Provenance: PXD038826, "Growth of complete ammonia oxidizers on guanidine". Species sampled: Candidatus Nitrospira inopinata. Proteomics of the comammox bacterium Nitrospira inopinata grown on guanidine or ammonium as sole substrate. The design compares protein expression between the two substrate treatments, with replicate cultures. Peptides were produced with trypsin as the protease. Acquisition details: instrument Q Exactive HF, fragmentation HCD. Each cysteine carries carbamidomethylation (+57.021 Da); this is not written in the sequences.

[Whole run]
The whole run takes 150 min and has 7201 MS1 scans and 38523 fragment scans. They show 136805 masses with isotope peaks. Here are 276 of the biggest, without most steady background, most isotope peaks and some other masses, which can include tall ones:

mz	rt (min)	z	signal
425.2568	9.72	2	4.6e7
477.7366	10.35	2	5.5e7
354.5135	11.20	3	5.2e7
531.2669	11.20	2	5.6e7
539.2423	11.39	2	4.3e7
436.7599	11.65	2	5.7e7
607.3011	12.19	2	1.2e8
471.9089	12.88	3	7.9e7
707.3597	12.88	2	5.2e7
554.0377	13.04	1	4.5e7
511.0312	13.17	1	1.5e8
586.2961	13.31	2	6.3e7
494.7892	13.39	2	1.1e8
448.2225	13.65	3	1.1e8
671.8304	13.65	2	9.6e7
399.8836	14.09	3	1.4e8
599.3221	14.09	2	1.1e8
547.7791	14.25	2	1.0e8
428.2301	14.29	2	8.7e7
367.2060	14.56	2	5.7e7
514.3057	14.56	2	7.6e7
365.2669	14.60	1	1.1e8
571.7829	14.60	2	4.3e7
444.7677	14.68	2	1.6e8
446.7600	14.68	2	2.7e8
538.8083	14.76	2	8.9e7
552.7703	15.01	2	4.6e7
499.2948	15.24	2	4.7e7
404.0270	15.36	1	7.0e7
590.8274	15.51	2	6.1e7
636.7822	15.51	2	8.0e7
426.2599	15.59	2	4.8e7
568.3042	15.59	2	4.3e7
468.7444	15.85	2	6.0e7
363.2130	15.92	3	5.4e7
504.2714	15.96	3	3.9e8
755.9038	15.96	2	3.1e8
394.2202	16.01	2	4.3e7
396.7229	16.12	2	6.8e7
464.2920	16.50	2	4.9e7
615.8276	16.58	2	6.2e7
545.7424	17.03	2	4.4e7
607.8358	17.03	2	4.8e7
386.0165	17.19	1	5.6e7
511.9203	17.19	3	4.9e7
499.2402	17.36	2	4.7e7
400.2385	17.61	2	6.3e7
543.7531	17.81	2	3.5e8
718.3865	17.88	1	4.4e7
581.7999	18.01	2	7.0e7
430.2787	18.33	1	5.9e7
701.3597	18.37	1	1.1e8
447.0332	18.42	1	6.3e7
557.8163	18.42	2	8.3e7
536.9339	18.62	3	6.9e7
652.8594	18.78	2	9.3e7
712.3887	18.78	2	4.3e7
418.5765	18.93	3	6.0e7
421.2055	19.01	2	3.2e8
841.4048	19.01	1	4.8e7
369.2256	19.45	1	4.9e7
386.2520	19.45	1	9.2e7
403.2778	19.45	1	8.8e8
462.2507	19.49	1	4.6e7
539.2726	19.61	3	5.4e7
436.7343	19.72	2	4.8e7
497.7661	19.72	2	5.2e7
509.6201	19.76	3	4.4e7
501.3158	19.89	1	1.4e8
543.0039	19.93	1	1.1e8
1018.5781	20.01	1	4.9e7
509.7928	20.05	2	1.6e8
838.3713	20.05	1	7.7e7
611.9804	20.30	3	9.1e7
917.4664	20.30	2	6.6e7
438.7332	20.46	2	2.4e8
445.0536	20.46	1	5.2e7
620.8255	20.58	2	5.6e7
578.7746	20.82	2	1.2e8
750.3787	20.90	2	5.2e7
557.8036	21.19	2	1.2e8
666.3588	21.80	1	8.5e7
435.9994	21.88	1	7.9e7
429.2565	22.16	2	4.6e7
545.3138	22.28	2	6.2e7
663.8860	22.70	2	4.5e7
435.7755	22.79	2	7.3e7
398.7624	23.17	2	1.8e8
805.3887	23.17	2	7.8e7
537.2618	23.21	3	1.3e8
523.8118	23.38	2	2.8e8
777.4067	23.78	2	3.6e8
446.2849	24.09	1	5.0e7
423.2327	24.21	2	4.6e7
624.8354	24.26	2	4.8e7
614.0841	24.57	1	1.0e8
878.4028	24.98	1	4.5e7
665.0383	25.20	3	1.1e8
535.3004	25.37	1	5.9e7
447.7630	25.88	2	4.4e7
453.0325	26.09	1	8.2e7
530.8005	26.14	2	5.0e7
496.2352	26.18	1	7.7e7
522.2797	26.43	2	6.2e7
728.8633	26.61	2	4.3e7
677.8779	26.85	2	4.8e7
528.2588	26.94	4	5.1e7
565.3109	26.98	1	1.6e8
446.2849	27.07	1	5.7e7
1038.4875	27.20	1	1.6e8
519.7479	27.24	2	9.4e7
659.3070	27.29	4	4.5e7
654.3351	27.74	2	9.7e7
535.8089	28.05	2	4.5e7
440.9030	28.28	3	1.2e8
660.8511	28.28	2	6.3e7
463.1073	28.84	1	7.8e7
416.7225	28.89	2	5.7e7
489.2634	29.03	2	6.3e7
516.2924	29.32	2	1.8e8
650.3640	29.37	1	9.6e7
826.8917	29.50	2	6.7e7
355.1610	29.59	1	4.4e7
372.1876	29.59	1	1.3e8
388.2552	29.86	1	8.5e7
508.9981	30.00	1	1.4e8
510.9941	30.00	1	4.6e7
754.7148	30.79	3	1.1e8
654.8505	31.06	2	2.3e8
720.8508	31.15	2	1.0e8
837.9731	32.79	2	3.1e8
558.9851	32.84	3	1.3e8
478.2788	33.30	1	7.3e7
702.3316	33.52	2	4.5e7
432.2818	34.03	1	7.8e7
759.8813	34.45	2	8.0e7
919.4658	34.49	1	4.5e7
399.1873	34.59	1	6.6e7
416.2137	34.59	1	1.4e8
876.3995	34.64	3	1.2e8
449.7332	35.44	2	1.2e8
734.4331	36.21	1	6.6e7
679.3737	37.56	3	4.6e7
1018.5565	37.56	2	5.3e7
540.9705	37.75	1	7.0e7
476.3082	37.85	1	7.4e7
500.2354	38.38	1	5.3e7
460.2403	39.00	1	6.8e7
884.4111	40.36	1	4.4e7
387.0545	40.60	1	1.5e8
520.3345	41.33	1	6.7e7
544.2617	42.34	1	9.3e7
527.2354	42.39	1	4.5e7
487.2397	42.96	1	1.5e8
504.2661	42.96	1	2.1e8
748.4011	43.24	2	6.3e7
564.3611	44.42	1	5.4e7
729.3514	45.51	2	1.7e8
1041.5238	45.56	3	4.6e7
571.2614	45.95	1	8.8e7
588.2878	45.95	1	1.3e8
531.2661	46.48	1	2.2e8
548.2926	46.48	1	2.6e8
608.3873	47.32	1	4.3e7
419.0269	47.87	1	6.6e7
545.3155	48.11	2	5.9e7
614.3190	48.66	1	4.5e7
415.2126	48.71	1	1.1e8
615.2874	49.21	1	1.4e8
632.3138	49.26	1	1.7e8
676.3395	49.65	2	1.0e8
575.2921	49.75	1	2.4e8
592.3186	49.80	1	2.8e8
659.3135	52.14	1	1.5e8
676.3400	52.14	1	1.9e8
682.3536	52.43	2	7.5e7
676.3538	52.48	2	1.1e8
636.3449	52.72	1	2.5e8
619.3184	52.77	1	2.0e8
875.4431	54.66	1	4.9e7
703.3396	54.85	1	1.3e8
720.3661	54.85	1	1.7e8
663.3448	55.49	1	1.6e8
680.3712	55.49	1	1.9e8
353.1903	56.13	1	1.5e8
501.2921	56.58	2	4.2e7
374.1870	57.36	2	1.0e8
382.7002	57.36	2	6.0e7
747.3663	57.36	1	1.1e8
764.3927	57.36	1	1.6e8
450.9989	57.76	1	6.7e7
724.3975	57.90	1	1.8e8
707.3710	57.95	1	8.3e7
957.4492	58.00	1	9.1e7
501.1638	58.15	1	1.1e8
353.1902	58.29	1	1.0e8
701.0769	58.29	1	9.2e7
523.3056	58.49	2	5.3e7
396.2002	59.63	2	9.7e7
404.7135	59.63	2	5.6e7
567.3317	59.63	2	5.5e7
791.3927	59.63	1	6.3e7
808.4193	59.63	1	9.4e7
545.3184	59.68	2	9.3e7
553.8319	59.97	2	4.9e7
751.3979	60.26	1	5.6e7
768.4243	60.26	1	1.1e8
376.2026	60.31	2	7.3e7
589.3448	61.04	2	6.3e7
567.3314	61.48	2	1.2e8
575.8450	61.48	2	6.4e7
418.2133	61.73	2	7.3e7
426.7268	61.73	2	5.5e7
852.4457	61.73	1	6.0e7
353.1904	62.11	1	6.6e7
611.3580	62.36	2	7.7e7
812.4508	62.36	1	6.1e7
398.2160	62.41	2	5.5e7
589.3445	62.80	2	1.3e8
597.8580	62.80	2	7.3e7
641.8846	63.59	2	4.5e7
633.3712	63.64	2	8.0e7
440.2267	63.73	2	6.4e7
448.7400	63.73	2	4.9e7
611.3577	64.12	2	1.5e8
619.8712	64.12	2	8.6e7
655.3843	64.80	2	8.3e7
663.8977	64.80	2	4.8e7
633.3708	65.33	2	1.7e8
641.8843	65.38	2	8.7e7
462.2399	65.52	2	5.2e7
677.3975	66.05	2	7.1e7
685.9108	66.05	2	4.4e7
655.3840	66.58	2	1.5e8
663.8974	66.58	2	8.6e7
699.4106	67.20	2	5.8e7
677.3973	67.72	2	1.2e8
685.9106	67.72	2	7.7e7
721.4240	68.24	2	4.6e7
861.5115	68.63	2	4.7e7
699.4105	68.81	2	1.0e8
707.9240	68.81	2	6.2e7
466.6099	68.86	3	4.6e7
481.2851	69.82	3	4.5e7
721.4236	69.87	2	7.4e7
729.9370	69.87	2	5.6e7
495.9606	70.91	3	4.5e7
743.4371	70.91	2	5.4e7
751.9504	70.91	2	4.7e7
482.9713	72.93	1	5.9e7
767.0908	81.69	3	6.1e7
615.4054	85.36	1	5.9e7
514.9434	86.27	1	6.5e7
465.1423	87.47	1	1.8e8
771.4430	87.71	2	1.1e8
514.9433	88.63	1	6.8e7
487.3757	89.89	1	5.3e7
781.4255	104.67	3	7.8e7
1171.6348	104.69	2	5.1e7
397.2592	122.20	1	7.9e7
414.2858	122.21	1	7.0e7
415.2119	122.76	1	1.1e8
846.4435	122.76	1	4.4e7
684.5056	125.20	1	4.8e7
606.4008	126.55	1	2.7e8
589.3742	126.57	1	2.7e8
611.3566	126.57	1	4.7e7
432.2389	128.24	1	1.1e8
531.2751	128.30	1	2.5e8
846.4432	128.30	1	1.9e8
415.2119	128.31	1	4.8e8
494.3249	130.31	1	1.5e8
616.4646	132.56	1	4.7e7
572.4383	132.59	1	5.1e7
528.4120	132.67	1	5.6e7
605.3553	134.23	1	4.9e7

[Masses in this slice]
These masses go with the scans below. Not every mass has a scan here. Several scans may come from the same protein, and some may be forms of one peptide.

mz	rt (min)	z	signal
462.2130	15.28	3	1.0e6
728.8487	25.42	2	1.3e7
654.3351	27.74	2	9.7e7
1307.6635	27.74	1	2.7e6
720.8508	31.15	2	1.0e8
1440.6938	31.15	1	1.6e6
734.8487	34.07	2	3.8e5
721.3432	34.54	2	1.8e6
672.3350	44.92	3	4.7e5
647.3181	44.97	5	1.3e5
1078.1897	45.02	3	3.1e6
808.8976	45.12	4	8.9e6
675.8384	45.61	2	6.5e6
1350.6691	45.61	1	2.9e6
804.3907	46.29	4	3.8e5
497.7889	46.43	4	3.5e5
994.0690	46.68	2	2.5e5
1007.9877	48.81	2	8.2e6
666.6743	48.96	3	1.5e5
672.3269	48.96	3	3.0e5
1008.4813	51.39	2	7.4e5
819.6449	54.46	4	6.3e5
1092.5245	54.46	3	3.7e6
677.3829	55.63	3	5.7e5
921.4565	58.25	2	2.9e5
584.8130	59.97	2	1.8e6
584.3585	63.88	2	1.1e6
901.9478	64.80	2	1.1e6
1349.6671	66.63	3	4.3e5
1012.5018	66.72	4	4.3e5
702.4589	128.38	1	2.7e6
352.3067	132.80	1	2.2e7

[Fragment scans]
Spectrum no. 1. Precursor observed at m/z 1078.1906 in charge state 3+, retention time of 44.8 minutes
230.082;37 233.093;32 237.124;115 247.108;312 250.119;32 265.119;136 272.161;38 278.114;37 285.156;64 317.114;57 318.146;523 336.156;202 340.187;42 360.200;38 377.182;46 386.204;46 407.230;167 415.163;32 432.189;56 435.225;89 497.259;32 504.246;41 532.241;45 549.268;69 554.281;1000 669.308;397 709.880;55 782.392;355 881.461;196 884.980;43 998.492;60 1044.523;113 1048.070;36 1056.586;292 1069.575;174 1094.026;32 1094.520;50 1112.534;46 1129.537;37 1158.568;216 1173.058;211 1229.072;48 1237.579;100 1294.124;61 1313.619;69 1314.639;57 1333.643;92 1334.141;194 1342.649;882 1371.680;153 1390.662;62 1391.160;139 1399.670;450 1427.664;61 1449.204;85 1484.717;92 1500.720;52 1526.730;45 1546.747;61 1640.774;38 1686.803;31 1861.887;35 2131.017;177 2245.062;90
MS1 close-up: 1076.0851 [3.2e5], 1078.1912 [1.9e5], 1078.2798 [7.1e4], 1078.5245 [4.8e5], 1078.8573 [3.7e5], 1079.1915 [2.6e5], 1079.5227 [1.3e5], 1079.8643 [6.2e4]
Best candidate: YTAVNPLESASRQEWEGGVNYVIDGHNAR
How sure: 99%
Protein: Short chain amide porin (NITINOP_2921, A0A0S4KUZ2, Candidatus Nitrospira)
Annotation:
a2 237.124
b2-H2O 247.108
int. NY-CO 250.119
b2 265.119
int. TAV 272.161
int. NY 278.114
int. AVN 285.156
b3-H2O 318.146
b3 336.156
int. PLE 340.187
y3 360.200
int. VNY 377.182
int. TAVN 386.204
a4 407.230
b4 435.225
y4 497.259
b5-NH3 532.241
b5 549.268
y5 554.281
y6 669.308
y7 782.392
y8 881.461
y9 1044.523
y19++ 1094.026
y19++ isotope 1094.520
y20++ 1129.537
y10 1158.568
y21++ 1173.058
y22-NH3++ 1229.072
y22++ 1237.579
y23++ 1294.124
y24-H2O++ 1333.643
y24-NH3++ 1334.141
y24++ 1342.649
y13 1371.680
y25-H2O++ 1390.662
y25-NH3++ 1391.160
y25++ 1399.670
y26++ 1449.204
y27++ 1484.717
y14 1500.720
y28-NH3++ 1526.730
b14 1546.747
y15 1686.803
b16 1861.887

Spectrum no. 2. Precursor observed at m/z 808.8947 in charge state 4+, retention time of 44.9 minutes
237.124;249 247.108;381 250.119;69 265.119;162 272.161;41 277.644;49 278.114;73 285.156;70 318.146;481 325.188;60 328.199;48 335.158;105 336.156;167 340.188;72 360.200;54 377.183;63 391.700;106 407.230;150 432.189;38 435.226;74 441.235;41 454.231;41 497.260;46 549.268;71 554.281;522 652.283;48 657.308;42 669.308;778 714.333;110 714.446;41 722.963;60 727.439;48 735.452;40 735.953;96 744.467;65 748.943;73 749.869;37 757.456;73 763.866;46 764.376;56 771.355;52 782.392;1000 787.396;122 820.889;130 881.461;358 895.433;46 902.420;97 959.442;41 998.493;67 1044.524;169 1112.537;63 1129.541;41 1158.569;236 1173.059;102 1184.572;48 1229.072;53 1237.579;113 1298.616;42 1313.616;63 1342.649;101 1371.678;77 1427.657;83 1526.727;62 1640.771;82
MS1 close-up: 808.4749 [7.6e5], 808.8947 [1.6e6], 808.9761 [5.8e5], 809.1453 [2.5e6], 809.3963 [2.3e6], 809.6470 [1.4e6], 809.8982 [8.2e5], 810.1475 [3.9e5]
Same neutral mass as scan 1, in a different charge state and at about the same time. Recurring here: that scan's y8, y9, y10, y13, y20++, y21++, y22++ and y24++.
Best candidate: YTAVNPLESASRQEWEGGVNYVIDGHNAR
How sure: 99%
Protein: Short chain amide porin (NITINOP_2921, A0A0S4KUZ2, Candidatus Nitrospira)
Annotation:
a2 237.124
b2-H2O 247.108
int. NY-CO 250.119
b2 265.119
int. TAV 272.161
y5++ 277.644
int. NY 278.114
int. AVN 285.156
b3-H2O 318.146
int. NPL 325.188
y6++ 335.158
b3 336.156
int. PLE 340.188
y3 360.200
int. VNY 377.183
y7++ 391.700
a4 407.230
b4 435.226
y8++ 441.235
int. NPLE 454.231
y4 497.260
b5 549.268
y5 554.281
y6-NH3 652.283
y6 669.308
y7-H2O 764.376
y7 782.392
y8 881.461
y24+++ 895.433
y9 1044.524
y20++ 1129.541
y10 1158.569
y21++ 1173.059
y22-NH3++ 1229.072
y22++ 1237.579
y24++ 1342.649
y13 1371.678
y28-NH3++ 1526.727

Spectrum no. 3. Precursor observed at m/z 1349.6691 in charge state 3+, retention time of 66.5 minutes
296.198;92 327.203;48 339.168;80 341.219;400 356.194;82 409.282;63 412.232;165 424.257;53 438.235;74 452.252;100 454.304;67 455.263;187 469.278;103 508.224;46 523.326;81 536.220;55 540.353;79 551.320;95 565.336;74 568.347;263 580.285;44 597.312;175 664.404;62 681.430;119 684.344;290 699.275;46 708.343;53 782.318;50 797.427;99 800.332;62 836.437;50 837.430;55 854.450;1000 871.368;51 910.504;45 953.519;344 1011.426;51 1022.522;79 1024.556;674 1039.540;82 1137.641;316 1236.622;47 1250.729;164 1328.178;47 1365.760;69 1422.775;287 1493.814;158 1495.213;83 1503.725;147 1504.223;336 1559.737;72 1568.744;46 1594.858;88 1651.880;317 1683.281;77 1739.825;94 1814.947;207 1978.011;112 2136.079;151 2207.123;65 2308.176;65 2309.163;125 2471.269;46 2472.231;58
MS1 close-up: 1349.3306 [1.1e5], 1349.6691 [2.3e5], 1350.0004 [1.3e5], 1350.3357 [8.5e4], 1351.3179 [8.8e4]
Best candidate: VQLNLLNDEPMSGYYTAGTYYGTAGDIIAVGLSGQHQK selected as M+2
How sure: 99%
Protein: Short chain amide porin (NITINOP_2921, A0A0S4KUZ2, Candidatus Nitrospira)
Annotation:
b3 341.219
int. QLN 356.194
y3 412.232
b4-NH3 438.235
int. LNLL 454.304
b4 455.263
int. QLNL 469.278
int. PMSGY 536.220
a5 540.353
b5-NH3 551.320
b5 568.347
y5-NH3 580.285
y5 597.312
b6-NH3 664.404
b6 681.430
y6 684.344
y7 797.427
y8-H2O 836.437
y8-NH3 837.430
y8 854.450
b8 910.504
y9 953.519
b9-NH3 1022.522
y10 1024.556
b9 1039.540
y11 1137.641
y12 1250.729
y13 1365.760
y14 1422.775
y15 1493.814
y29-NH3++ 1495.213
y29++ 1503.725
y29++ isotope 1504.223
y30-NH3++ 1559.737
y16 1594.858
y17 1651.880
y18 1814.947
y19 1978.011
y21 2136.079
y22 2207.123
y23 2308.176
y23 isotope 2309.163

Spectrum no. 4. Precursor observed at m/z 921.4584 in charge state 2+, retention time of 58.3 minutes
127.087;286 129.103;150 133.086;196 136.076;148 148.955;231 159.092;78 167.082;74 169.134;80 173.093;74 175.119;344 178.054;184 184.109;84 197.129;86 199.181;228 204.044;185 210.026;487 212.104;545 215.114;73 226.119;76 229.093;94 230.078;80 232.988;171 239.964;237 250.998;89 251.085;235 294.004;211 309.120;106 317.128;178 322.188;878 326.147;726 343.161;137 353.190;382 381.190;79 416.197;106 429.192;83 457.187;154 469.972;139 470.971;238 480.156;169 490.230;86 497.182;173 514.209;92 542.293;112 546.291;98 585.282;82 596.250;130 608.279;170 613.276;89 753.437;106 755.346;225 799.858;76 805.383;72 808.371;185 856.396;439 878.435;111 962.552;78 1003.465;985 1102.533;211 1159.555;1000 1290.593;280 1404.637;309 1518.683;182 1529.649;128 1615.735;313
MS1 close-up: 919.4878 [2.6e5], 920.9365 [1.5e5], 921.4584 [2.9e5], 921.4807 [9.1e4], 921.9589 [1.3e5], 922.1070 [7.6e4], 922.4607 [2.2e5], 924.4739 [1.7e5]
Best candidate: LIPNNMGVFTFNGDFR
How sure: 99%
Protein: Short chain amide porin (NITINOP_2921, A0A0S4KUZ2, Candidatus Nitrospira)
Annotation:
y1 175.119
int. PN-CO 184.109
a2 199.181
int. PN 212.104
int. NN 229.093
y2 322.188
int. PNN 326.147
int. PNNM 457.187
int. PNNMG 514.209
y5 608.279
int. PNNMGV 613.276
y6 755.346
y14-NH3++ 799.858
y14++ 808.371
y7 856.396
y8 1003.465
y9 1102.533
y10 1159.555
y11 1290.593
y12 1404.637
y13 1518.683
y14 1615.735

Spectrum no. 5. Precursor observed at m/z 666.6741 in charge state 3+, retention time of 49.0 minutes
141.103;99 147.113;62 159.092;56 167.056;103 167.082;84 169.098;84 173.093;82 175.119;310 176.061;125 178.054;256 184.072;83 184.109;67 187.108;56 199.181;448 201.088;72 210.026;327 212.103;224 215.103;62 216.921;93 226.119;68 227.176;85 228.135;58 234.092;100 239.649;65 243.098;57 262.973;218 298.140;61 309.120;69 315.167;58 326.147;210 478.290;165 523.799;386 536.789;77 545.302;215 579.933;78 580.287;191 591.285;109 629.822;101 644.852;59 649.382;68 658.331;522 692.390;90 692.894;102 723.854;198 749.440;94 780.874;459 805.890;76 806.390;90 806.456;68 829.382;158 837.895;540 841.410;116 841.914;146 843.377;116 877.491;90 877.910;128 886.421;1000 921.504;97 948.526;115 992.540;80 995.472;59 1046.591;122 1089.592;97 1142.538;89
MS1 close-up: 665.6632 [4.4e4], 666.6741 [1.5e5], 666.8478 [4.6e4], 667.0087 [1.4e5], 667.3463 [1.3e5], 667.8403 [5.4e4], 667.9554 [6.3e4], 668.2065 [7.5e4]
Compared with scan 4, the neutral mass is about 156.10 Da heavier. Shared peaks include scan 4's y1. Shifted by that mass, divided by the ion's charge: scan 4's y2 to 478.290 (y3 here), y14++ to 886.421 (y15++ here).
Best candidate: LIPNNMGVFTFNGDFRR
How sure: 99%
Protein: Short chain amide porin (NITINOP_2921, A0A0S4KUZ2, Candidatus Nitrospira)
Annotation:
y1 175.119
int. PN-CO 184.109
a2 199.181
int. PN 212.103
b2 227.176
y3++ 239.649
int. PNN 326.147
y3 478.290
y9++ 580.287
y15+++ 591.285
y10++ 629.822
y11++ 658.331
y12++ 723.854
y13++ 780.874
y14-NH3++ 829.382
y14++ 837.895
y15-NH3++ 877.910
y15++ 886.421
y8-NH3 995.472
y9-NH3 1142.538

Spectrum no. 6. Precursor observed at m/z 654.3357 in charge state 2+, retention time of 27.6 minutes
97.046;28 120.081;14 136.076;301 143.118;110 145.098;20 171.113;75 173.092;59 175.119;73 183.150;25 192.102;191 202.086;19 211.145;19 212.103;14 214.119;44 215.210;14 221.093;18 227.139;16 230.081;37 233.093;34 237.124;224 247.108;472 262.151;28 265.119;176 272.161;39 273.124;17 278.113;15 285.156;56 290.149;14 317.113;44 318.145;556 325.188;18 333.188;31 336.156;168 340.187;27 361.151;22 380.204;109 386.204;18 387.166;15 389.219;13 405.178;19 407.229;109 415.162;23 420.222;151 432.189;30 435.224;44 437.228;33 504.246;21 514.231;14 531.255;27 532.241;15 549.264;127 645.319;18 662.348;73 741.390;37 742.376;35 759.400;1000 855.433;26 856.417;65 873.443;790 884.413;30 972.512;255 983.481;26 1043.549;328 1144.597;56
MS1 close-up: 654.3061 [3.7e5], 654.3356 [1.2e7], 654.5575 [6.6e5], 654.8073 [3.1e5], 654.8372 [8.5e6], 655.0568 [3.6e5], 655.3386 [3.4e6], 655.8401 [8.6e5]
Relative to scan 2, the neutral mass is about 1924.89 Da lighter. Recurring here: that scan's b2, b3, b4 and b5. Moved by the same mass, divided by the ion's charge: scan 2's y24++ to 380.204 (y7++ here).
Best candidate: YTAVNPLESASR
How sure: 99%
Protein: Short chain amide porin (NITINOP_2921, A0A0S4KUZ2, Candidatus Nitrospira)
Annotation:
Y immonium 136.076
int. AV-CO 143.118
int. TA-CO 145.098
int. AV 171.113
int. TA 173.092
y1 175.119
int. PL-CO 183.150
int. PL 211.145
int. NP 212.103
int. VN 214.119
a2 237.124
b2-H2O 247.108
y2 262.151
b2 265.119
int. TAV 272.161
int. AVN 285.156
b3-H2O 318.145
int. NPL 325.188
y3 333.188
b3 336.156
int. PLE 340.187
y7++ 380.204
int. TAVN 386.204
a4 407.229
y4 420.222
b4 435.224
y8++ 437.228
b5-H2O 531.255
b5-NH3 532.241
b5 549.264
y6 662.348
b7-H2O 741.390
b7-NH3 742.376
b7 759.400
y8-H2O 855.433
y8-NH3 856.417
y8 873.443
y9 972.512
y10 1043.549
y11 1144.597

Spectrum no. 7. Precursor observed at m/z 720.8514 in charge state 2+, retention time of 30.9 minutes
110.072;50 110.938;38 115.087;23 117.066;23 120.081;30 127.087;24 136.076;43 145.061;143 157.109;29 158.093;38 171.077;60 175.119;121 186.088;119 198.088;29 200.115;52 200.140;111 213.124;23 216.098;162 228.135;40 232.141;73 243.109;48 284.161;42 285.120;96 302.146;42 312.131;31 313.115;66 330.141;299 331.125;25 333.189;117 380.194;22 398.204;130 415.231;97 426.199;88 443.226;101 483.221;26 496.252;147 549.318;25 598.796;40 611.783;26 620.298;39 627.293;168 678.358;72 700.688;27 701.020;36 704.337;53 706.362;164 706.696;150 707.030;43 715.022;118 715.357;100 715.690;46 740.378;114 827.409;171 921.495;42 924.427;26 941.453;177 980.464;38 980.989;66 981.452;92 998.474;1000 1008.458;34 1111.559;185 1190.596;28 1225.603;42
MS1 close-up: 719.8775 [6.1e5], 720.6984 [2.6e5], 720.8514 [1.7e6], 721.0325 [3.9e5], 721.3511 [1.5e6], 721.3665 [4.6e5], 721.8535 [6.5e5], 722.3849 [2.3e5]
Best candidate: SGANIGNSLMYTGR
How sure: 99%
Protein: Short chain amide porin (NITINOP_2921, A0A0S4KUZ2, Candidatus Nitrospira)
Annotation:
a2 117.066
Y immonium 136.076
b2 145.061
y1-H2O 157.109
y1-NH3 158.093
y1 175.119
int. AN 186.088
b3-H2O 198.088
int. NI-CO 200.140
b3 216.098
int. NI 228.135
y2 232.141
int. GAN 243.109
a4 302.146
b4-H2O 312.131
b4-NH3 313.115
b4 330.141
y3 333.189
a5 415.231
b5-NH3 426.199
b5 443.226
b6-NH3 483.221
y4 496.252
y5 627.293
y6 740.378
y7 827.409
y8-NH3 924.427
y8 941.453
y9-H2O 980.464
y9-NH3 981.452
y9 998.474
y10 1111.559
y11 1225.603

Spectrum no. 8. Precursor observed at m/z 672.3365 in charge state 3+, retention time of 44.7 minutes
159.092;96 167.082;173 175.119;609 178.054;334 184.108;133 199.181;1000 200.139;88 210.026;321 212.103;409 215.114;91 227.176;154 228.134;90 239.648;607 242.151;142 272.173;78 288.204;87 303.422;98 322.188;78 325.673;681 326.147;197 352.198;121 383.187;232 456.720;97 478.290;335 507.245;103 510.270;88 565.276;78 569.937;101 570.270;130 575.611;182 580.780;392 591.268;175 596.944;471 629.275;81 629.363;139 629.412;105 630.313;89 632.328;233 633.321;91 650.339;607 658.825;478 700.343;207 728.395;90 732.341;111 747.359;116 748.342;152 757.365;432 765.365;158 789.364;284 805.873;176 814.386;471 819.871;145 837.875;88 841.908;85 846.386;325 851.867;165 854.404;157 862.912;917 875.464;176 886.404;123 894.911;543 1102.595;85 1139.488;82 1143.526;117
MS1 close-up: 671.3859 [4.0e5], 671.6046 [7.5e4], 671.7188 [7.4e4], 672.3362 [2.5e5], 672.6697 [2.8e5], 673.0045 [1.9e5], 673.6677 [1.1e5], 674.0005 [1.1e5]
Compared with scan 5, the neutral mass is about 16.99 Da heavier. Recurring here: scan 5's b2, y1, y3 and y3++. Moved by the same mass, divided by the ion's charge: that scan's y12++ to 732.341, y13++ to 789.364, y14++ to 846.386, y15++ to 894.911, y15+++ to 596.944.
Best candidate: LIPNNM(ox)GVFTFN(deam)GDFRR
How sure: 99%
Protein: Short chain amide porin (NITINOP_2921, A0A0S4KUZ2, Candidatus Nitrospira)
Annotation:
y1 175.119
int. PN-CO 184.108
a2 199.181
int. PN 212.103
b2 227.176
y3++ 239.648
y5++ 325.673
int. PNN 326.147
y6++ 383.187
y7++ 456.720
y3 478.290
y8++ 507.245
y9++ 580.780
y15+++ 596.944
int. PNNM(ox)GV 629.275
y10++ 630.313
y5-H2O 632.328
y5 650.339
y11++ 658.825
y12-CH4SO++ 700.343
y12++ 732.341
y6-H2O 747.359
y6-NH3 748.342
y13-CH4SO++ 757.365
y6 765.365
y13++ 789.364
y14-CH4SO++ 814.386
y14-NH3++ 837.875
y14++ 846.386
y15-CH4SO++ 862.912
y15-NH3++ 886.404
y15++ 894.911
y9-NH3 1143.526

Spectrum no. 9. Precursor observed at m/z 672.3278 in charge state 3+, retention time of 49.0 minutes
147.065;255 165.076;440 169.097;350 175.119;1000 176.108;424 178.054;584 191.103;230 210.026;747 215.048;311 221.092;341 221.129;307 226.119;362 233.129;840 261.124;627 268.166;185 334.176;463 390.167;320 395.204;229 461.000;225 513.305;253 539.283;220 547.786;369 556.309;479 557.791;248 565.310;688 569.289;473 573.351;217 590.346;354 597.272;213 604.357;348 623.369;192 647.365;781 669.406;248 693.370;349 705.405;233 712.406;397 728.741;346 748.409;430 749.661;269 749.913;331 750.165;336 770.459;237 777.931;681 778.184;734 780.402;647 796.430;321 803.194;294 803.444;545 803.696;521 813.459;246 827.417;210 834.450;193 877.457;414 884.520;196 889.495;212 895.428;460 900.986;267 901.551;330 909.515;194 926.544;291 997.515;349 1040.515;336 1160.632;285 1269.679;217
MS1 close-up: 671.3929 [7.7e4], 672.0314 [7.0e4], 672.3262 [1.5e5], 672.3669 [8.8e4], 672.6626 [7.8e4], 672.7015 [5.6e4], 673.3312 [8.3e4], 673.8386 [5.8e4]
Best candidate: GAGTPAVFSANFDSGAGLYGR
How sure: 90%
Protein: Short chain amide porin (NITINOP_2921, A0A0S4KUZ2, Candidatus Nitrospira)
Annotation:
y1 175.119
y3 395.204
y5 565.310
y7 693.370
y8 780.402
y9 895.428

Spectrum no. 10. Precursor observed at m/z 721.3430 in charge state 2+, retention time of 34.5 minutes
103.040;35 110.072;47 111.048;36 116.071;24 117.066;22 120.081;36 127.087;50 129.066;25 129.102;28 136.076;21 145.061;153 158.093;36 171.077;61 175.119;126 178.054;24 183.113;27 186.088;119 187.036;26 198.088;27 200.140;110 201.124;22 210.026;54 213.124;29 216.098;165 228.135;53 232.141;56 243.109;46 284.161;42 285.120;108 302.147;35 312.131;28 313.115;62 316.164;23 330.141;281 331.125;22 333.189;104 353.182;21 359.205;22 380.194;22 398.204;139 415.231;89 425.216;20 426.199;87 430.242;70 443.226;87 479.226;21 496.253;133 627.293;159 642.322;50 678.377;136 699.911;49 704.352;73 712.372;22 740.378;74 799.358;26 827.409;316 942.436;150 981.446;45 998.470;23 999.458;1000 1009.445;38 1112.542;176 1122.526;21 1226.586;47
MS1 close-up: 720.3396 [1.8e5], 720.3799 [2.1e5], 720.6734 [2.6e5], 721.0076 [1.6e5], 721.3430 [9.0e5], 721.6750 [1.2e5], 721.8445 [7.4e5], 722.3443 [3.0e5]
Against scan 7, the neutral mass is about 0.98 Da heavier. Recurring here: that scan's b5, y1, y2, y3, y4, y5, y6 and y7. Shifted by that mass: scan 7's y8 to 942.436, y9 to 999.458, y10 to 1112.542, y11 to 1226.586.
Best candidate: SGANIGN(deam)SLMYTGR
How sure: 99%
Protein: Short chain amide porin (NITINOP_2921, A0A0S4KUZ2, Candidatus Nitrospira)
Annotation:
a2 117.066
int. GA 129.066
Y immonium 136.076
b2 145.061
y1-NH3 158.093
y1 175.119
int. SL-H2O 183.113
int. AN 186.088
b3-H2O 198.088
int. NI-CO 200.140
int. SL 201.124
b3 216.098
int. NI 228.135
y2 232.141
int. GAN 243.109
a4 302.147
b4-H2O 312.131
b4-NH3 313.115
y3-NH3 316.164
b4 330.141
y3 333.189
a5 415.231
b5-H2O 425.216
b5-NH3 426.199
b5 443.226
y4-NH3 479.226
y4 496.253
y5 627.293
y6 740.378
y7 827.409
y8 942.436
y9-H2O 981.446
y9 999.458
y10 1112.542
y11 1226.586

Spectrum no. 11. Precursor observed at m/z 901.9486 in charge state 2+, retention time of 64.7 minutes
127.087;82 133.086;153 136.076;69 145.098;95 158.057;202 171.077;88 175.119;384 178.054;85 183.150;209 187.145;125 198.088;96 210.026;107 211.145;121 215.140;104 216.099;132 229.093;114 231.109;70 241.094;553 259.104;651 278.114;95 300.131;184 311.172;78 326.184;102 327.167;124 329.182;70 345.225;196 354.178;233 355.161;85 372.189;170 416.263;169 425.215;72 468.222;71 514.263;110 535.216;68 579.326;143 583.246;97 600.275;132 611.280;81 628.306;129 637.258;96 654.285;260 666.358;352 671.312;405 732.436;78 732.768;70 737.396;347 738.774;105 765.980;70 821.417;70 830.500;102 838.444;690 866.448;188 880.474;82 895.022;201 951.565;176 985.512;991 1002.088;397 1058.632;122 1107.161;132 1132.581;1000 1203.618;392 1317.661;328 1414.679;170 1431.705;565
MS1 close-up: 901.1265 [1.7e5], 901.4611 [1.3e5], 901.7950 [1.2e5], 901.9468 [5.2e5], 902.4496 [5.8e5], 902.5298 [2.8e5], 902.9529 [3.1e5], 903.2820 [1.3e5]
Best candidate: (carb)-NTLNNAFFTASYAGLR
How sure: 85%
Competing matches: other, 15%
Protein: Short chain amide porin (NITINOP_2921, A0A0S4KUZ2, Candidatus Nitrospira)
Annotation:
Y immonium 136.076
b1 158.057
y1 175.119
int. TL-CO 187.145
int. TL 215.140
int. NN 229.093
a2 231.109
b2-H2O 241.094
b2 259.104
int. NNA 300.131
int. TLN-H2O 311.172
int. TLN 329.182
y3 345.225
b3-H2O 354.178
b3-NH3 355.161
b3 372.189
y4 416.263
b4-H2O 468.222
y5 579.326
b5-NH3 583.246
b5 600.275
b6-NH3 654.285
y6 666.358
b6 671.312
y7 737.396
y8-NH3 821.417
y8 838.444
y9 985.512
y10 1132.581
y11 1203.618
y12 1317.661
y13-NH3 1414.679
y13 1431.705

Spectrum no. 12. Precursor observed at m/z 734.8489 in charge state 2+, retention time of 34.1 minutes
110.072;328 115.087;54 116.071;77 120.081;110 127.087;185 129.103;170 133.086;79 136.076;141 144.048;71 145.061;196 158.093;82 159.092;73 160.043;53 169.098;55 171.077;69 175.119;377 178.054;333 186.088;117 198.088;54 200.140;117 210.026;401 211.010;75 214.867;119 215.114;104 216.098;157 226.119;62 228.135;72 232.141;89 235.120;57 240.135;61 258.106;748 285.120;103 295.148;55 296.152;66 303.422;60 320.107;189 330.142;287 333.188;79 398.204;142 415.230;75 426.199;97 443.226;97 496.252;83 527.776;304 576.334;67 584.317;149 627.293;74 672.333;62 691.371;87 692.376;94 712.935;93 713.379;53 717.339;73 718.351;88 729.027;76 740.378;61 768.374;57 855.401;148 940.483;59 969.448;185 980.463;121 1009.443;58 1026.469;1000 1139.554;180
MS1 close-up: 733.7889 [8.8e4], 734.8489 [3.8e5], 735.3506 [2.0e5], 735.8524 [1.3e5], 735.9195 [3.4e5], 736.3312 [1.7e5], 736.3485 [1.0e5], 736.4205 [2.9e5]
Relative to scan 7, the neutral mass is about 27.99 Da heavier. The peaks in common include scan 7's b4, b5, y1, y2, y3, y4, y5 and y6. Shifted by that mass: that scan's y7 to 855.401, y8 to 969.448, y9 to 1026.469, y10 to 1139.554.
Best candidate: SGANIGNS(fo)LMYTGR
How sure: 90%
Protein: Short chain amide porin (NITINOP_2921, A0A0S4KUZ2, Candidatus Nitrospira)
Annotation:
Y immonium 136.076
b2 145.061
y1-NH3 158.093
y1 175.119
b3-H2O 198.088
y2-NH3 215.114
b3 216.098
y2 232.141
b4 330.142
y3 333.188
a5 415.230
b5-NH3 426.199
b5 443.226
y4 496.252
y5 627.293
y6 740.378
y7 855.401
y8 969.448
y9-NH3 1009.443
y9 1026.469
y10 1139.554

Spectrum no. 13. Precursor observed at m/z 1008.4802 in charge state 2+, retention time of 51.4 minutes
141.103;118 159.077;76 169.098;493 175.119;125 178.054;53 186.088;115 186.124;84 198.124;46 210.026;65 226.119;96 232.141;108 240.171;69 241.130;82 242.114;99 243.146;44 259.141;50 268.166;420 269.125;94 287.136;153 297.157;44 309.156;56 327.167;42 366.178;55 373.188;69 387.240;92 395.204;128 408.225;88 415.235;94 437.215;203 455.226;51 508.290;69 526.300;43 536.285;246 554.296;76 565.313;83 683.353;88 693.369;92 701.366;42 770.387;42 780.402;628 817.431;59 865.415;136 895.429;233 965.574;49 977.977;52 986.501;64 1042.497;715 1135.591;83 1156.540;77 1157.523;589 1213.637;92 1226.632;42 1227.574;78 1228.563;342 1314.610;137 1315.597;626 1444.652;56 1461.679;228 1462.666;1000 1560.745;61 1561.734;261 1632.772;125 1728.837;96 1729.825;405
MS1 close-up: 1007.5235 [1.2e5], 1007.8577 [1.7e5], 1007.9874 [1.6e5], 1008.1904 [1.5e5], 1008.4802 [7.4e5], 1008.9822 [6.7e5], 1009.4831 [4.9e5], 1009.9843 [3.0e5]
Against scan 9, the neutral mass is about 0.98 Da heavier. Recurring here: scan 9's y1, y3, y5, y7, y8 and y9.
Best candidate: GAGTPAVFSAN(deam)FDSGAGLYGR
How sure: 99%
Protein: Short chain amide porin (NITINOP_2921, A0A0S4KUZ2, Candidatus Nitrospira)
Annotation:
int. PA-CO 141.103
int. GT 159.077
int. PA 169.098
y1 175.119
b3 186.088
y2 232.141
a4 259.141
int. PAV 268.166
b4-H2O 269.125
b4 287.136
int. AGTP 327.167
b5-H2O 366.178
y3 395.204
int. PAVF 415.235
b6-H2O 437.215
b6 455.226
y4 508.290
a7 526.300
b7-H2O 536.285
b7 554.296
y5 565.313
b8-H2O 683.353
y7 693.369
b8 701.366
b9-H2O 770.387
y8 780.402
y17++ 865.415
y9 895.429
y10 1042.497
y11 1157.523
y12 1228.563
y13 1315.597
y14-H2O 1444.652
y14 1462.666
y15 1561.734
y16 1632.772
y17 1729.825

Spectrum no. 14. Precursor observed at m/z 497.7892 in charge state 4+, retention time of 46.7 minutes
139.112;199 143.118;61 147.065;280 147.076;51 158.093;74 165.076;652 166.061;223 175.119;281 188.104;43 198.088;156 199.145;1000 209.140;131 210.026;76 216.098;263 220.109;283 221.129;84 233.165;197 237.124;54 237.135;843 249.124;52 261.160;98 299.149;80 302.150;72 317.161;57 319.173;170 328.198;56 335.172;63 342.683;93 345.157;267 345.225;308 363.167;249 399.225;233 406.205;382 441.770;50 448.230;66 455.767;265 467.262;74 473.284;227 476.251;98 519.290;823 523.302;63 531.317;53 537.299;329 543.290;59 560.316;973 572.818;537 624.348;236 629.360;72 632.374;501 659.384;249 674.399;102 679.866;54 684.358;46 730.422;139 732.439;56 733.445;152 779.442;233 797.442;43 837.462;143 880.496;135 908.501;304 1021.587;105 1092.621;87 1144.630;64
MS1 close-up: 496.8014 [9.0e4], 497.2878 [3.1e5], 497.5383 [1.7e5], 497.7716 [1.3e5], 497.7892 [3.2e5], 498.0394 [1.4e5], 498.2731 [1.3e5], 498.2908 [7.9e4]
Best candidate: VHPGGVHLLYALAVSQGLR selected as M+1
How sure: 99%
Protein: Short chain amide porin (NITINOP_2921, A0A0S4KUZ2, Candidatus Nitrospira)
Annotation:
y1-NH3 158.093
y1 175.119
a2 209.140
b2 237.135
y3-NH3 328.198
b7++ 342.683
y3 345.225
b8++ 399.225
b5 448.230
b9++ 455.767
y4 473.284
b10++ 537.299
y5-NH3 543.290
y5 560.316
b11++ 572.818
b12++ 629.360
y6 659.384
b7 684.358
y7 730.422
b8 797.442
b11 1144.630

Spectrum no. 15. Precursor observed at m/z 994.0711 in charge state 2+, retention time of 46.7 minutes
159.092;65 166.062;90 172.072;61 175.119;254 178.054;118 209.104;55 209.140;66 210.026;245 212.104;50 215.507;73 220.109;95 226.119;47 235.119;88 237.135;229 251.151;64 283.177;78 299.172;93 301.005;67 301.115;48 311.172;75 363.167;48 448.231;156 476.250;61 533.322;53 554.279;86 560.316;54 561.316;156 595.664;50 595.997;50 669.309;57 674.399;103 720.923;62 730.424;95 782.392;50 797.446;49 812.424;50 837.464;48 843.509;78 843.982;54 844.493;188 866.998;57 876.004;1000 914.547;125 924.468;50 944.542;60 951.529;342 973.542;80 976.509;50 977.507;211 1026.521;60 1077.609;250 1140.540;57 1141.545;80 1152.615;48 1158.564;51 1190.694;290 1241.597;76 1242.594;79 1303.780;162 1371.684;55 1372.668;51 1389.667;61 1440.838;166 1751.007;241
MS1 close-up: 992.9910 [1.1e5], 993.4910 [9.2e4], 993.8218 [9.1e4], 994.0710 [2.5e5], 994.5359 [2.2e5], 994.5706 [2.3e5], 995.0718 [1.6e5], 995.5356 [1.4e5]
Best candidate: VHPGGVHLLYALAVSQGLR
How sure: 99%
Protein: Short chain amide porin (NITINOP_2921, A0A0S4KUZ2, Candidatus Nitrospira)
Annotation:
y1 175.119
a2 209.140
int. PGG 212.104
int. HP 235.119
b2 237.135
int. HL 251.151
int. QGL 299.172
int. PGGV 311.172
b5 448.231
y5 560.316
int. PGGVHL 561.316
y13++ 720.923
y7 730.424
b8 797.446
y8 843.509
y17-H2O++ 866.998
y17++ 876.004
y9 914.547
y18++ 944.542
y10 1077.609
y11 1190.694
y12 1303.780
y13 1440.838
y17 1751.007

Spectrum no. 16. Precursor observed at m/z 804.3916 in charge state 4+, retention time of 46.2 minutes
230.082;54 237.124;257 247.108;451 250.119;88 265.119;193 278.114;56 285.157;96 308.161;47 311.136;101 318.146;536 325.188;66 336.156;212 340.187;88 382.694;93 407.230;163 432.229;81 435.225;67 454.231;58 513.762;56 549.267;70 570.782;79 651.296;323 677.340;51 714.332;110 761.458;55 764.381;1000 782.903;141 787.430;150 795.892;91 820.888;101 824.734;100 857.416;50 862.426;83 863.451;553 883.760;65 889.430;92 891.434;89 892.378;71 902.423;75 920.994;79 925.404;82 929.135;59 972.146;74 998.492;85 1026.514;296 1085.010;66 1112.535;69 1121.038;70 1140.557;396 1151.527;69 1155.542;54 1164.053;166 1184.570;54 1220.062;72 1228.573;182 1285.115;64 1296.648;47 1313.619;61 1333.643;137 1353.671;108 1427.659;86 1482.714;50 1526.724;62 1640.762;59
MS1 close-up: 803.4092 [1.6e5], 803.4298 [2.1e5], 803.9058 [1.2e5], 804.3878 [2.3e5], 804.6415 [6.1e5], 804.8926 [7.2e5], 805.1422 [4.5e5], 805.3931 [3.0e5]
Compared with scan 2, the neutral mass is about 18.01 Da lighter. The peaks in common include that scan's b2, b3, b4 and b5. Shifted by that mass, divided by the ion's charge: scan 2's y6 to 651.296, y7 to 764.381, y7++ to 382.694, y8 to 863.451, y8++ to 432.229.
Best candidate: YTAVNPLESASRQEWEGGVNYVID(-h2o)GHNAR
How sure: 80%
Competing matches: other, 20%
Protein: Short chain amide porin (NITINOP_2921, A0A0S4KUZ2, Candidatus Nitrospira), if the peptide is right
Annotation:
a2 237.124
b2-H2O 247.108
int. NY-CO 250.119
b2 265.119
int. NY 278.114
int. AVN 285.157
a3 308.161
b3-H2O 318.146
int. NPL 325.188
b3 336.156
int. PLE 340.187
y7++ 382.694
a4 407.230
y8++ 432.229
b4 435.225
int. NPLE 454.231
y9++ 513.762
b5 549.267
y10++ 570.782
y6 651.296
y13++ 677.340
y7 764.381
y8 863.451
y24+++ 889.430
y9 1026.514
y19++ 1085.010
y10 1140.557
y21-NH3++ 1155.542
y21++ 1164.053
y22-NH3++ 1220.062
y22++ 1228.573
y23++ 1285.115
y12 1296.648
y24++ 1333.643
y13 1353.671
y14 1482.714

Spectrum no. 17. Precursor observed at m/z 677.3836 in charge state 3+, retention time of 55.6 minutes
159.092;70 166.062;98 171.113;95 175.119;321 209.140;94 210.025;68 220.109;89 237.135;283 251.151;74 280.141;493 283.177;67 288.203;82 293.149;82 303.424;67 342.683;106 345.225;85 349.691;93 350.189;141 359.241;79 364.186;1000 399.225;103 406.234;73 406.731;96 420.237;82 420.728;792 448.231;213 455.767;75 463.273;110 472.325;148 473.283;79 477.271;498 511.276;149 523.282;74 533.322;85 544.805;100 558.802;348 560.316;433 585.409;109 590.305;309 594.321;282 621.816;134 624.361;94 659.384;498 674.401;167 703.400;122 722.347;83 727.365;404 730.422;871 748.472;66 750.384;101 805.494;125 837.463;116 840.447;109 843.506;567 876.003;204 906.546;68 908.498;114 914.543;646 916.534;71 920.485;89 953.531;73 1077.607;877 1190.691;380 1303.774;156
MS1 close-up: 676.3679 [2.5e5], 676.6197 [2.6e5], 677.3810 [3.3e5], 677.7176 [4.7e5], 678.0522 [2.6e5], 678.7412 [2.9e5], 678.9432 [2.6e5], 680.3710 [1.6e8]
Against scan 15, this peptide measures about 43.00 Da heavier. Recurring here: that scan's y5, y7, y8, y9, y10, y11, y12 and y17++. Moved by the same mass: scan 15's b2 to 280.141, b8 to 840.447.
Best candidate: (carb)-VHPGGVHLLYALAVSQGLR
How sure: 80%
Competing matches: other, 20%
Protein: Short chain amide porin (NITINOP_2921, A0A0S4KUZ2, Candidatus Nitrospira), if the peptide is right
Annotation:
int. AV 171.113
y1 175.119
int. VH-CO 209.140
int. VH 237.135
int. HL 251.151
b2 280.141
y2 288.203
y3 345.225
b7++ 364.186
b8++ 420.728
int. PGGVH 448.231
y4 473.283
b9++ 477.271
b10++ 558.802
y5 560.316
b6 590.305
b11++ 594.321
y6 659.384
b7 727.365
y7 730.422
b8 840.447
y8 843.506
y17++ 876.003
y9 914.543
b9 953.531
y10 1077.607
y11 1190.691
y12 1303.774

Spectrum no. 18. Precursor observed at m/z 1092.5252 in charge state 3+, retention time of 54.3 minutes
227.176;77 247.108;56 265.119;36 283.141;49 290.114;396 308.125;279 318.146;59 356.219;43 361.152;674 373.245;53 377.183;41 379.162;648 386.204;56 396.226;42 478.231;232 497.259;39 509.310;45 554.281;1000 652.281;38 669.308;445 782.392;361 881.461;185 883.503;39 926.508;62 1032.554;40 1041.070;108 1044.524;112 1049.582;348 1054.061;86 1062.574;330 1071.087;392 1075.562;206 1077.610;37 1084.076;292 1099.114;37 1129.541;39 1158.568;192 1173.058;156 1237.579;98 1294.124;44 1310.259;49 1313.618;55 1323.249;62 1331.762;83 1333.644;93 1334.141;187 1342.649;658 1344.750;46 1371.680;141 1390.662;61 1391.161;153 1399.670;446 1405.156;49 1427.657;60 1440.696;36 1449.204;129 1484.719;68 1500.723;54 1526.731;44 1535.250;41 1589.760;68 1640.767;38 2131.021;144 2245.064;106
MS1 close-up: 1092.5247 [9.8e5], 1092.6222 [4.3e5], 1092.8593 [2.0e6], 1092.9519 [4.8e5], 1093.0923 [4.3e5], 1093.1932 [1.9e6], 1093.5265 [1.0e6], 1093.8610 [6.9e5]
Against scan 1, the neutral mass is about 43.00 Da heavier. Recurring here: that scan's y20++, y21++, y22++, y23++, y24++, y25++, y26++ and y27++. Shifted by that mass: that scan's b2 to 308.125, b3 to 379.162, b4 to 478.231, b14 to 1589.760.
Best candidate: (carb)-YTAVNPLESASRQEWEGGVNYVIDGHNAR
How sure: 90%
Protein: Short chain amide porin (NITINOP_2921, A0A0S4KUZ2, Candidatus Nitrospira)
Annotation:
b2-H2O 290.114
b2 308.125
b3-H2O 361.152
int. VNY 377.183
b3 379.162
int. TAVN 386.204
b4 478.231
y4 497.259
y5 554.281
y6-NH3 652.281
y6 669.308
y7 782.392
y8 881.461
y9 1044.524
y20++ 1129.541
y10 1158.568
y21++ 1173.058
y22++ 1237.579
y23++ 1294.124
y24-H2O++ 1333.644
y24-NH3++ 1334.141
y24++ 1342.649
y13 1371.680
y25-H2O++ 1390.662
y25-NH3++ 1391.161
y25++ 1399.670
y26-NH3++ 1440.696
y26++ 1449.204
y27++ 1484.719
y14 1500.723
y28-NH3++ 1526.731
y28++ 1535.250
b14 1589.760

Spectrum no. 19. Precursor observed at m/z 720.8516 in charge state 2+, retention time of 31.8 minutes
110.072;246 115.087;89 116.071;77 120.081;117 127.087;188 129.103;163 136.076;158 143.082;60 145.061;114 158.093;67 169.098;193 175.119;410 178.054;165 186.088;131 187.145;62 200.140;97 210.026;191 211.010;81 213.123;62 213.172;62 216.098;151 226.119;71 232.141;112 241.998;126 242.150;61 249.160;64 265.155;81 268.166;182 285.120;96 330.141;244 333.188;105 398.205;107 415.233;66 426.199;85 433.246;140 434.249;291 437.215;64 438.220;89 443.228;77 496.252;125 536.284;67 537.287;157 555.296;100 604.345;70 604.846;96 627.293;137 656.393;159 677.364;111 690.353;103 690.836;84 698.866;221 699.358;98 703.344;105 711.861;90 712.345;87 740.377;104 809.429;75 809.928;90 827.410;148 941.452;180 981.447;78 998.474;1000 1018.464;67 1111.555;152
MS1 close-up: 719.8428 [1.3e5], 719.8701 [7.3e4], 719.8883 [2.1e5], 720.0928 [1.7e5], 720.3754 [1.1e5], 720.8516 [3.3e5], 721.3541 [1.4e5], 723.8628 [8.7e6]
Same precursor as scan 7. Recurring here: scan 7's y3, y4, y5, y6, y7, y8, y9 and y10.
Best candidate: SGANIGNSLMYTGR
How sure: 99%
Protein: Short chain amide porin (NITINOP_2921, A0A0S4KUZ2, Candidatus Nitrospira)
Annotation:
Y immonium 136.076
b2 145.061
y1-NH3 158.093
y1 175.119
int. AN 186.088
b3 216.098
y2 232.141
b4 330.141
y3 333.188
a5 415.233
b5-NH3 426.199
b5 443.228
y4 496.252
y5 627.293
y6 740.377
y7 827.410
y8 941.452
y9-NH3 981.447
y9 998.474
y10 1111.555

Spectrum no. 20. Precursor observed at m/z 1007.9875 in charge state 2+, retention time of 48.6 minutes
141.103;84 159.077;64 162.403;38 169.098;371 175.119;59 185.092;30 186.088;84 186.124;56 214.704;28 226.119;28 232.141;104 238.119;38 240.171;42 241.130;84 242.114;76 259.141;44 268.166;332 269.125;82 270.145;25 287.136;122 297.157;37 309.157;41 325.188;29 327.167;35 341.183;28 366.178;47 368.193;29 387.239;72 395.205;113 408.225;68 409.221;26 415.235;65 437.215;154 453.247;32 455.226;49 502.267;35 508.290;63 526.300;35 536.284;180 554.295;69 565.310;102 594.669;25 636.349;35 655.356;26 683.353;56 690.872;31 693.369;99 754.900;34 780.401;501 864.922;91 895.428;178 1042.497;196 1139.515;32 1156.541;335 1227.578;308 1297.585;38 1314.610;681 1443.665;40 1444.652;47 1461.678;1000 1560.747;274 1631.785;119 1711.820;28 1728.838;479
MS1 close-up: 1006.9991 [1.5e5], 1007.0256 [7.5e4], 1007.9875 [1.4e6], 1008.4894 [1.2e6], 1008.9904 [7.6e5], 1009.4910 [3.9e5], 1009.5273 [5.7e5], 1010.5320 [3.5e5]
The same neutral mass as scan 9, in a different charge state and at about the same time. Shared peaks include scan 9's y1, y3, y5, y7, y8 and y9.
Best candidate: GAGTPAVFSANFDSGAGLYGR
How sure: 99%
Protein: Short chain amide porin (NITINOP_2921, A0A0S4KUZ2, Candidatus Nitrospira)
Annotation:
int. PA-CO 141.103
int. GT 159.077
int. PA 169.098
y1 175.119
b3 186.088
y2 232.141
a4 259.141
int. PAV 268.166
b4-H2O 269.125
int. TPA 270.145
b4 287.136
int. AGTP 327.167
b5-H2O 366.178
y3 395.205
int. PAVF 415.235
b6-H2O 437.215
b6 455.226
int. PAVFS 502.267
y4 508.290
a7 526.300
b7-H2O 536.284
b7 554.295
y5 565.310
y6 636.349
b8-H2O 683.353
y7 693.369
y8 780.401
y17++ 864.922
y9 895.428
y10 1042.497
y11-NH3 1139.515
y11 1156.541
y12 1227.578
y13-NH3 1297.585
y13 1314.610
y14-H2O 1443.665
y14-NH3 1444.652
y14 1461.678
y15 1560.747
y16 1631.785
y17-NH3 1711.820
y17 1728.838

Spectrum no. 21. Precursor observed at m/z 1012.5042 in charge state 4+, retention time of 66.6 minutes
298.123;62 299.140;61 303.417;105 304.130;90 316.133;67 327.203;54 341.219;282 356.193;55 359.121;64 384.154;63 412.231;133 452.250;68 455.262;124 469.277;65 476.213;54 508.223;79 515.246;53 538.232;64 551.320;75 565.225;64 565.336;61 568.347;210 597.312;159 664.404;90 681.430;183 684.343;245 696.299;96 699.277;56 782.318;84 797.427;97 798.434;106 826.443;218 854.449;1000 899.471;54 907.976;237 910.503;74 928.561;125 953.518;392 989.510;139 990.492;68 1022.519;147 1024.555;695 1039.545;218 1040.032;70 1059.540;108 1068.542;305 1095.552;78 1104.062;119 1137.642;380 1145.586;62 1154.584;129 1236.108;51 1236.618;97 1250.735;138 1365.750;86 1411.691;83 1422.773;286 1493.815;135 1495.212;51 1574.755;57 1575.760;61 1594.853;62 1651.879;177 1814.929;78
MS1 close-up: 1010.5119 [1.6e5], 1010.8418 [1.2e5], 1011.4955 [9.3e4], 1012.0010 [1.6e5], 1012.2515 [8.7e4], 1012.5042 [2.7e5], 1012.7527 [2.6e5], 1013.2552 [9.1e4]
Best candidate: VQLNLLNDEPMSGYYTAGTYYGTAGDIIAVGLSGQHQK selected as M+2
How sure: 99%
Protein: Short chain amide porin (NITINOP_2921, A0A0S4KUZ2, Candidatus Nitrospira)
Annotation:
int. PMS-H2O 298.123
int. PMS 316.133
b3 341.219
int. QLN 356.193
int. NDE 359.121
int. GYY 384.154
y3 412.231
b4 455.262
int. QLNL 469.277
b5-NH3 551.320
b5 568.347
y5 597.312
b6-NH3 664.404
b6 681.430
y6 684.343
y7 797.427
y7 isotope 798.434
y17++ 826.443
y8 854.449
y18++ 907.976
b8 910.503
y9 953.518
y19++ 989.510
b9-NH3 1022.519
y10 1024.555
b9 1039.545
y20++ 1040.032
y21-H2O++ 1059.540
y21++ 1068.542
y22-NH3++ 1095.552
y22++ 1104.062
y11 1137.642
y23-H2O++ 1145.586
y23++ 1154.584
y24++ 1236.108
y24++ isotope 1236.618
y12 1250.735
y13 1365.750
b13 1411.691
y14 1422.773
y15 1493.815
y29-NH3++ 1495.212
b14 1574.755
b14 isotope 1575.760
y16 1594.853
y17 1651.879
y18 1814.929

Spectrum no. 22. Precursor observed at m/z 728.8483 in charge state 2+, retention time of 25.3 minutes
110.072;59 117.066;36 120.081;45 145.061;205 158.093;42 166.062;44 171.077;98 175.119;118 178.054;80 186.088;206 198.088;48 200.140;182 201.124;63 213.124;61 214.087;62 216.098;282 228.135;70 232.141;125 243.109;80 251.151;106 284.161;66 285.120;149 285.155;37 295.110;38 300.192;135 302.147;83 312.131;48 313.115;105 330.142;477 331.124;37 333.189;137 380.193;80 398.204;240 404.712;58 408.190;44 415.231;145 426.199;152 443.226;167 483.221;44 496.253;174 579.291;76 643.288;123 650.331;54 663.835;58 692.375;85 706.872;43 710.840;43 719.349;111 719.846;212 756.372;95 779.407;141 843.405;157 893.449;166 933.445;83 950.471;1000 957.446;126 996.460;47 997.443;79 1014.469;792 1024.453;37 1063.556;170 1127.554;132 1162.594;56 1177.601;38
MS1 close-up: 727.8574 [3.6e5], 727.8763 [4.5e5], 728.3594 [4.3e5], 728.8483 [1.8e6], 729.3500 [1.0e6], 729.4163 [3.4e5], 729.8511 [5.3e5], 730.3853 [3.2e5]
Relative to scan 19, this peptide measures about 15.99 Da heavier. Shared peaks include that scan's b2, b3, b4, b5, y1, y2, y3 and y4. Shifted by that mass: scan 19's y5 to 643.288, y6 to 756.372, y7 to 843.405, y8 to 957.446, y9 to 1014.469.
Best candidate: SGANIGNSLM(ox)YTGR
How sure: 99%
Protein: Short chain amide porin (NITINOP_2921, A0A0S4KUZ2, Candidatus Nitrospira)
Annotation:
a2 117.066
b2 145.061
y1-NH3 158.093
y1 175.119
int. AN 186.088
b3-H2O 198.088
int. NI-CO 200.140
int. SL 201.124
b3 216.098
int. NI 228.135
y2 232.141
int. GAN 243.109
int. NIG 285.155
a4 302.147
b4-H2O 312.131
b4-NH3 313.115
b4 330.142
y3 333.189
a5 415.231
b5-NH3 426.199
b5 443.226
b6-NH3 483.221
y4 496.253
y5-CH4SO 579.291
y5 643.288
y6-CH4SO 692.375
precursor-H2O++ 719.846
y6 756.372
y7-CH4SO 779.407
y7 843.405
y8-CH4SO 893.449
y9-CH4SO 950.471
y8 957.446
y9-H2O 996.460
y9-NH3 997.443
y9 1014.469
y10-CH4SO 1063.556
y10 1127.554
y11-CH4SO 1177.601

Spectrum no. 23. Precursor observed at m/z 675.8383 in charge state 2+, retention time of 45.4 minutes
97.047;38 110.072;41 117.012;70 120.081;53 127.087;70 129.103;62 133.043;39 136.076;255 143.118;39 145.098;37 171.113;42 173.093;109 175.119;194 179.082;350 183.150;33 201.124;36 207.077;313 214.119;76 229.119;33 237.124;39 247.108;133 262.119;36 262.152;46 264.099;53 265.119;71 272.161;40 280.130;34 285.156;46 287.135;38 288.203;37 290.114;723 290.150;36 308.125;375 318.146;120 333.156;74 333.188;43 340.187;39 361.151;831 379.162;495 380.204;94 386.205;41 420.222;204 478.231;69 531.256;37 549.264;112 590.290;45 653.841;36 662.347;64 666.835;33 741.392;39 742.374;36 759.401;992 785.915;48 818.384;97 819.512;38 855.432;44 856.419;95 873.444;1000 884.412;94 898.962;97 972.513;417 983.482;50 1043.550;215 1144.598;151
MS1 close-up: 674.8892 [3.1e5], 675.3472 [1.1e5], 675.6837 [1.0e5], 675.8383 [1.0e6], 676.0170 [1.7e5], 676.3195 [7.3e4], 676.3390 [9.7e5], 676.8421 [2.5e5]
Compared with scan 6, this peptide measures about 43.01 Da heavier. Recurring here: that scan's y3, y4, y6, y7++, y8, y9, y10 and y11. Moved by the same mass: that scan's b2 to 308.125, b3 to 379.162, b4 to 478.231.
Best candidate: (carb)-YTAVNPLESASR
How sure: 90%
Protein: Short chain amide porin (NITINOP_2921, A0A0S4KUZ2, Candidatus Nitrospira)
Annotation:
Y immonium 136.076
int. AV-CO 143.118
int. TA-CO 145.098
int. AV 171.113
int. TA 173.093
y1 175.119
a1 179.082
b1 207.077
int. VN 214.119
y2 262.152
int. TAV 272.161
a2 280.130
int. AVN 285.156
b2-H2O 290.114
b2 308.125
y3 333.188
int. PLE 340.187
b3-H2O 361.151
b3 379.162
y7++ 380.204
int. TAVN 386.205
y4 420.222
b4 478.231
y5-H2O 531.256
y5 549.264
y6 662.347
precursor-H2O++ 666.835
y7-H2O 741.392
y7-NH3 742.374
y7 759.401
y8-H2O 855.432
y8-NH3 856.419
y8 873.444
y9 972.513
y10 1043.550
y11 1144.598

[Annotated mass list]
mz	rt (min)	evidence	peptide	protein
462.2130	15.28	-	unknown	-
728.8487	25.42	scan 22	SGANIGNSLM(ox)YTGR	Short chain amide porin (A0A0S4KUZ2)
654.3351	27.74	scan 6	YTAVNPLESASR	Short chain amide porin (A0A0S4KUZ2)
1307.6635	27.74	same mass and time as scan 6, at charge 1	YTAVNPLESASR	Short chain amide porin (A0A0S4KUZ2)
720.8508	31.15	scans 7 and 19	SGANIGNSLMYTGR	Short chain amide porin (A0A0S4KUZ2)
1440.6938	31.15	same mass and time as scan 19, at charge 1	SGANIGNSLMYTGR	Short chain amide porin (A0A0S4KUZ2)
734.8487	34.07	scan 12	SGANIGNS(fo)LMYTGR	Short chain amide porin (A0A0S4KUZ2)
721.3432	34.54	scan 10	SGANIGN(deam)SLMYTGR	Short chain amide porin (A0A0S4KUZ2)
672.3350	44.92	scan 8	LIPNNM(ox)GVFTFN(deam)GDFRR	Short chain amide porin (A0A0S4KUZ2)
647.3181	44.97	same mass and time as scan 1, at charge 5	YTAVNPLESASRQEWEGGVNYVIDGHNAR	Short chain amide porin (A0A0S4KUZ2)
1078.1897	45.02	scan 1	YTAVNPLESASRQEWEGGVNYVIDGHNAR	Short chain amide porin (A0A0S4KUZ2)
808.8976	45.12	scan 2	YTAVNPLESASRQEWEGGVNYVIDGHNAR	Short chain amide porin (A0A0S4KUZ2)
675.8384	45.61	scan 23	(carb)-YTAVNPLESASR	Short chain amide porin (A0A0S4KUZ2)
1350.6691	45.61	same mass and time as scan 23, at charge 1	(carb)-YTAVNPLESASR	Short chain amide porin (A0A0S4KUZ2)
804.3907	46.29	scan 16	YTAVNPLESASRQEWEGGVNYVID(-h2o)GHNAR (uncertain)	Short chain amide porin (A0A0S4KUZ2), if the peptide is right
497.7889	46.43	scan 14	VHPGGVHLLYALAVSQGLR selected as M+1	Short chain amide porin (A0A0S4KUZ2)
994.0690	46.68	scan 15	VHPGGVHLLYALAVSQGLR	Short chain amide porin (A0A0S4KUZ2)
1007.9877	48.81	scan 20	GAGTPAVFSANFDSGAGLYGR	Short chain amide porin (A0A0S4KUZ2)
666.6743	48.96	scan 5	LIPNNMGVFTFNGDFRR	Short chain amide porin (A0A0S4KUZ2)
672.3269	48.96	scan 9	GAGTPAVFSANFDSGAGLYGR	Short chain amide porin (A0A0S4KUZ2)
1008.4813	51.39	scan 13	GAGTPAVFSAN(deam)FDSGAGLYGR	Short chain amide porin (A0A0S4KUZ2)
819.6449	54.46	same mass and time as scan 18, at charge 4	(carb)-YTAVNPLESASRQEWEGGVNYVIDGHNAR	Short chain amide porin (A0A0S4KUZ2)
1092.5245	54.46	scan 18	(carb)-YTAVNPLESASRQEWEGGVNYVIDGHNAR	Short chain amide porin (A0A0S4KUZ2)
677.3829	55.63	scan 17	(carb)-VHPGGVHLLYALAVSQGLR (uncertain)	Short chain amide porin (A0A0S4KUZ2), if the peptide is right
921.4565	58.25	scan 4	LIPNNMGVFTFNGDFR	Short chain amide porin (A0A0S4KUZ2)
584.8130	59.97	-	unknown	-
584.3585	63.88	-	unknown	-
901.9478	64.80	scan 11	(carb)-NTLNNAFFTASYAGLR	Short chain amide porin (A0A0S4KUZ2)
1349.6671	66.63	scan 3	VQLNLLNDEPMSGYYTAGTYYGTAGDIIAVGLSGQHQK selected as M+2	Short chain amide porin (A0A0S4KUZ2)
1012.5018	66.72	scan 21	VQLNLLNDEPMSGYYTAGTYYGTAGDIIAVGLSGQHQK selected as M+2	Short chain amide porin (A0A0S4KUZ2)
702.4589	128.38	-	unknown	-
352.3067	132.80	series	likely an ethoxylated polymer, one of a series 44.026 Da apart in neutral mass	-

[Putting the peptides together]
- Scans 1, 2, 3, 4, 5, 6, 7, 8, 9, 10, 11, 12, 13, 14, 15, 18, 19, 20, 21, 22 and 23: 9 peptides of Short chain amide porin (NITINOP_2921, A0A0S4KUZ2, Candidatus Nitrospira). These scans cover residues 160-196, 206-276, 303-319 and 370-398 of its 435 residues. Scans 16 and 17 may belong here too.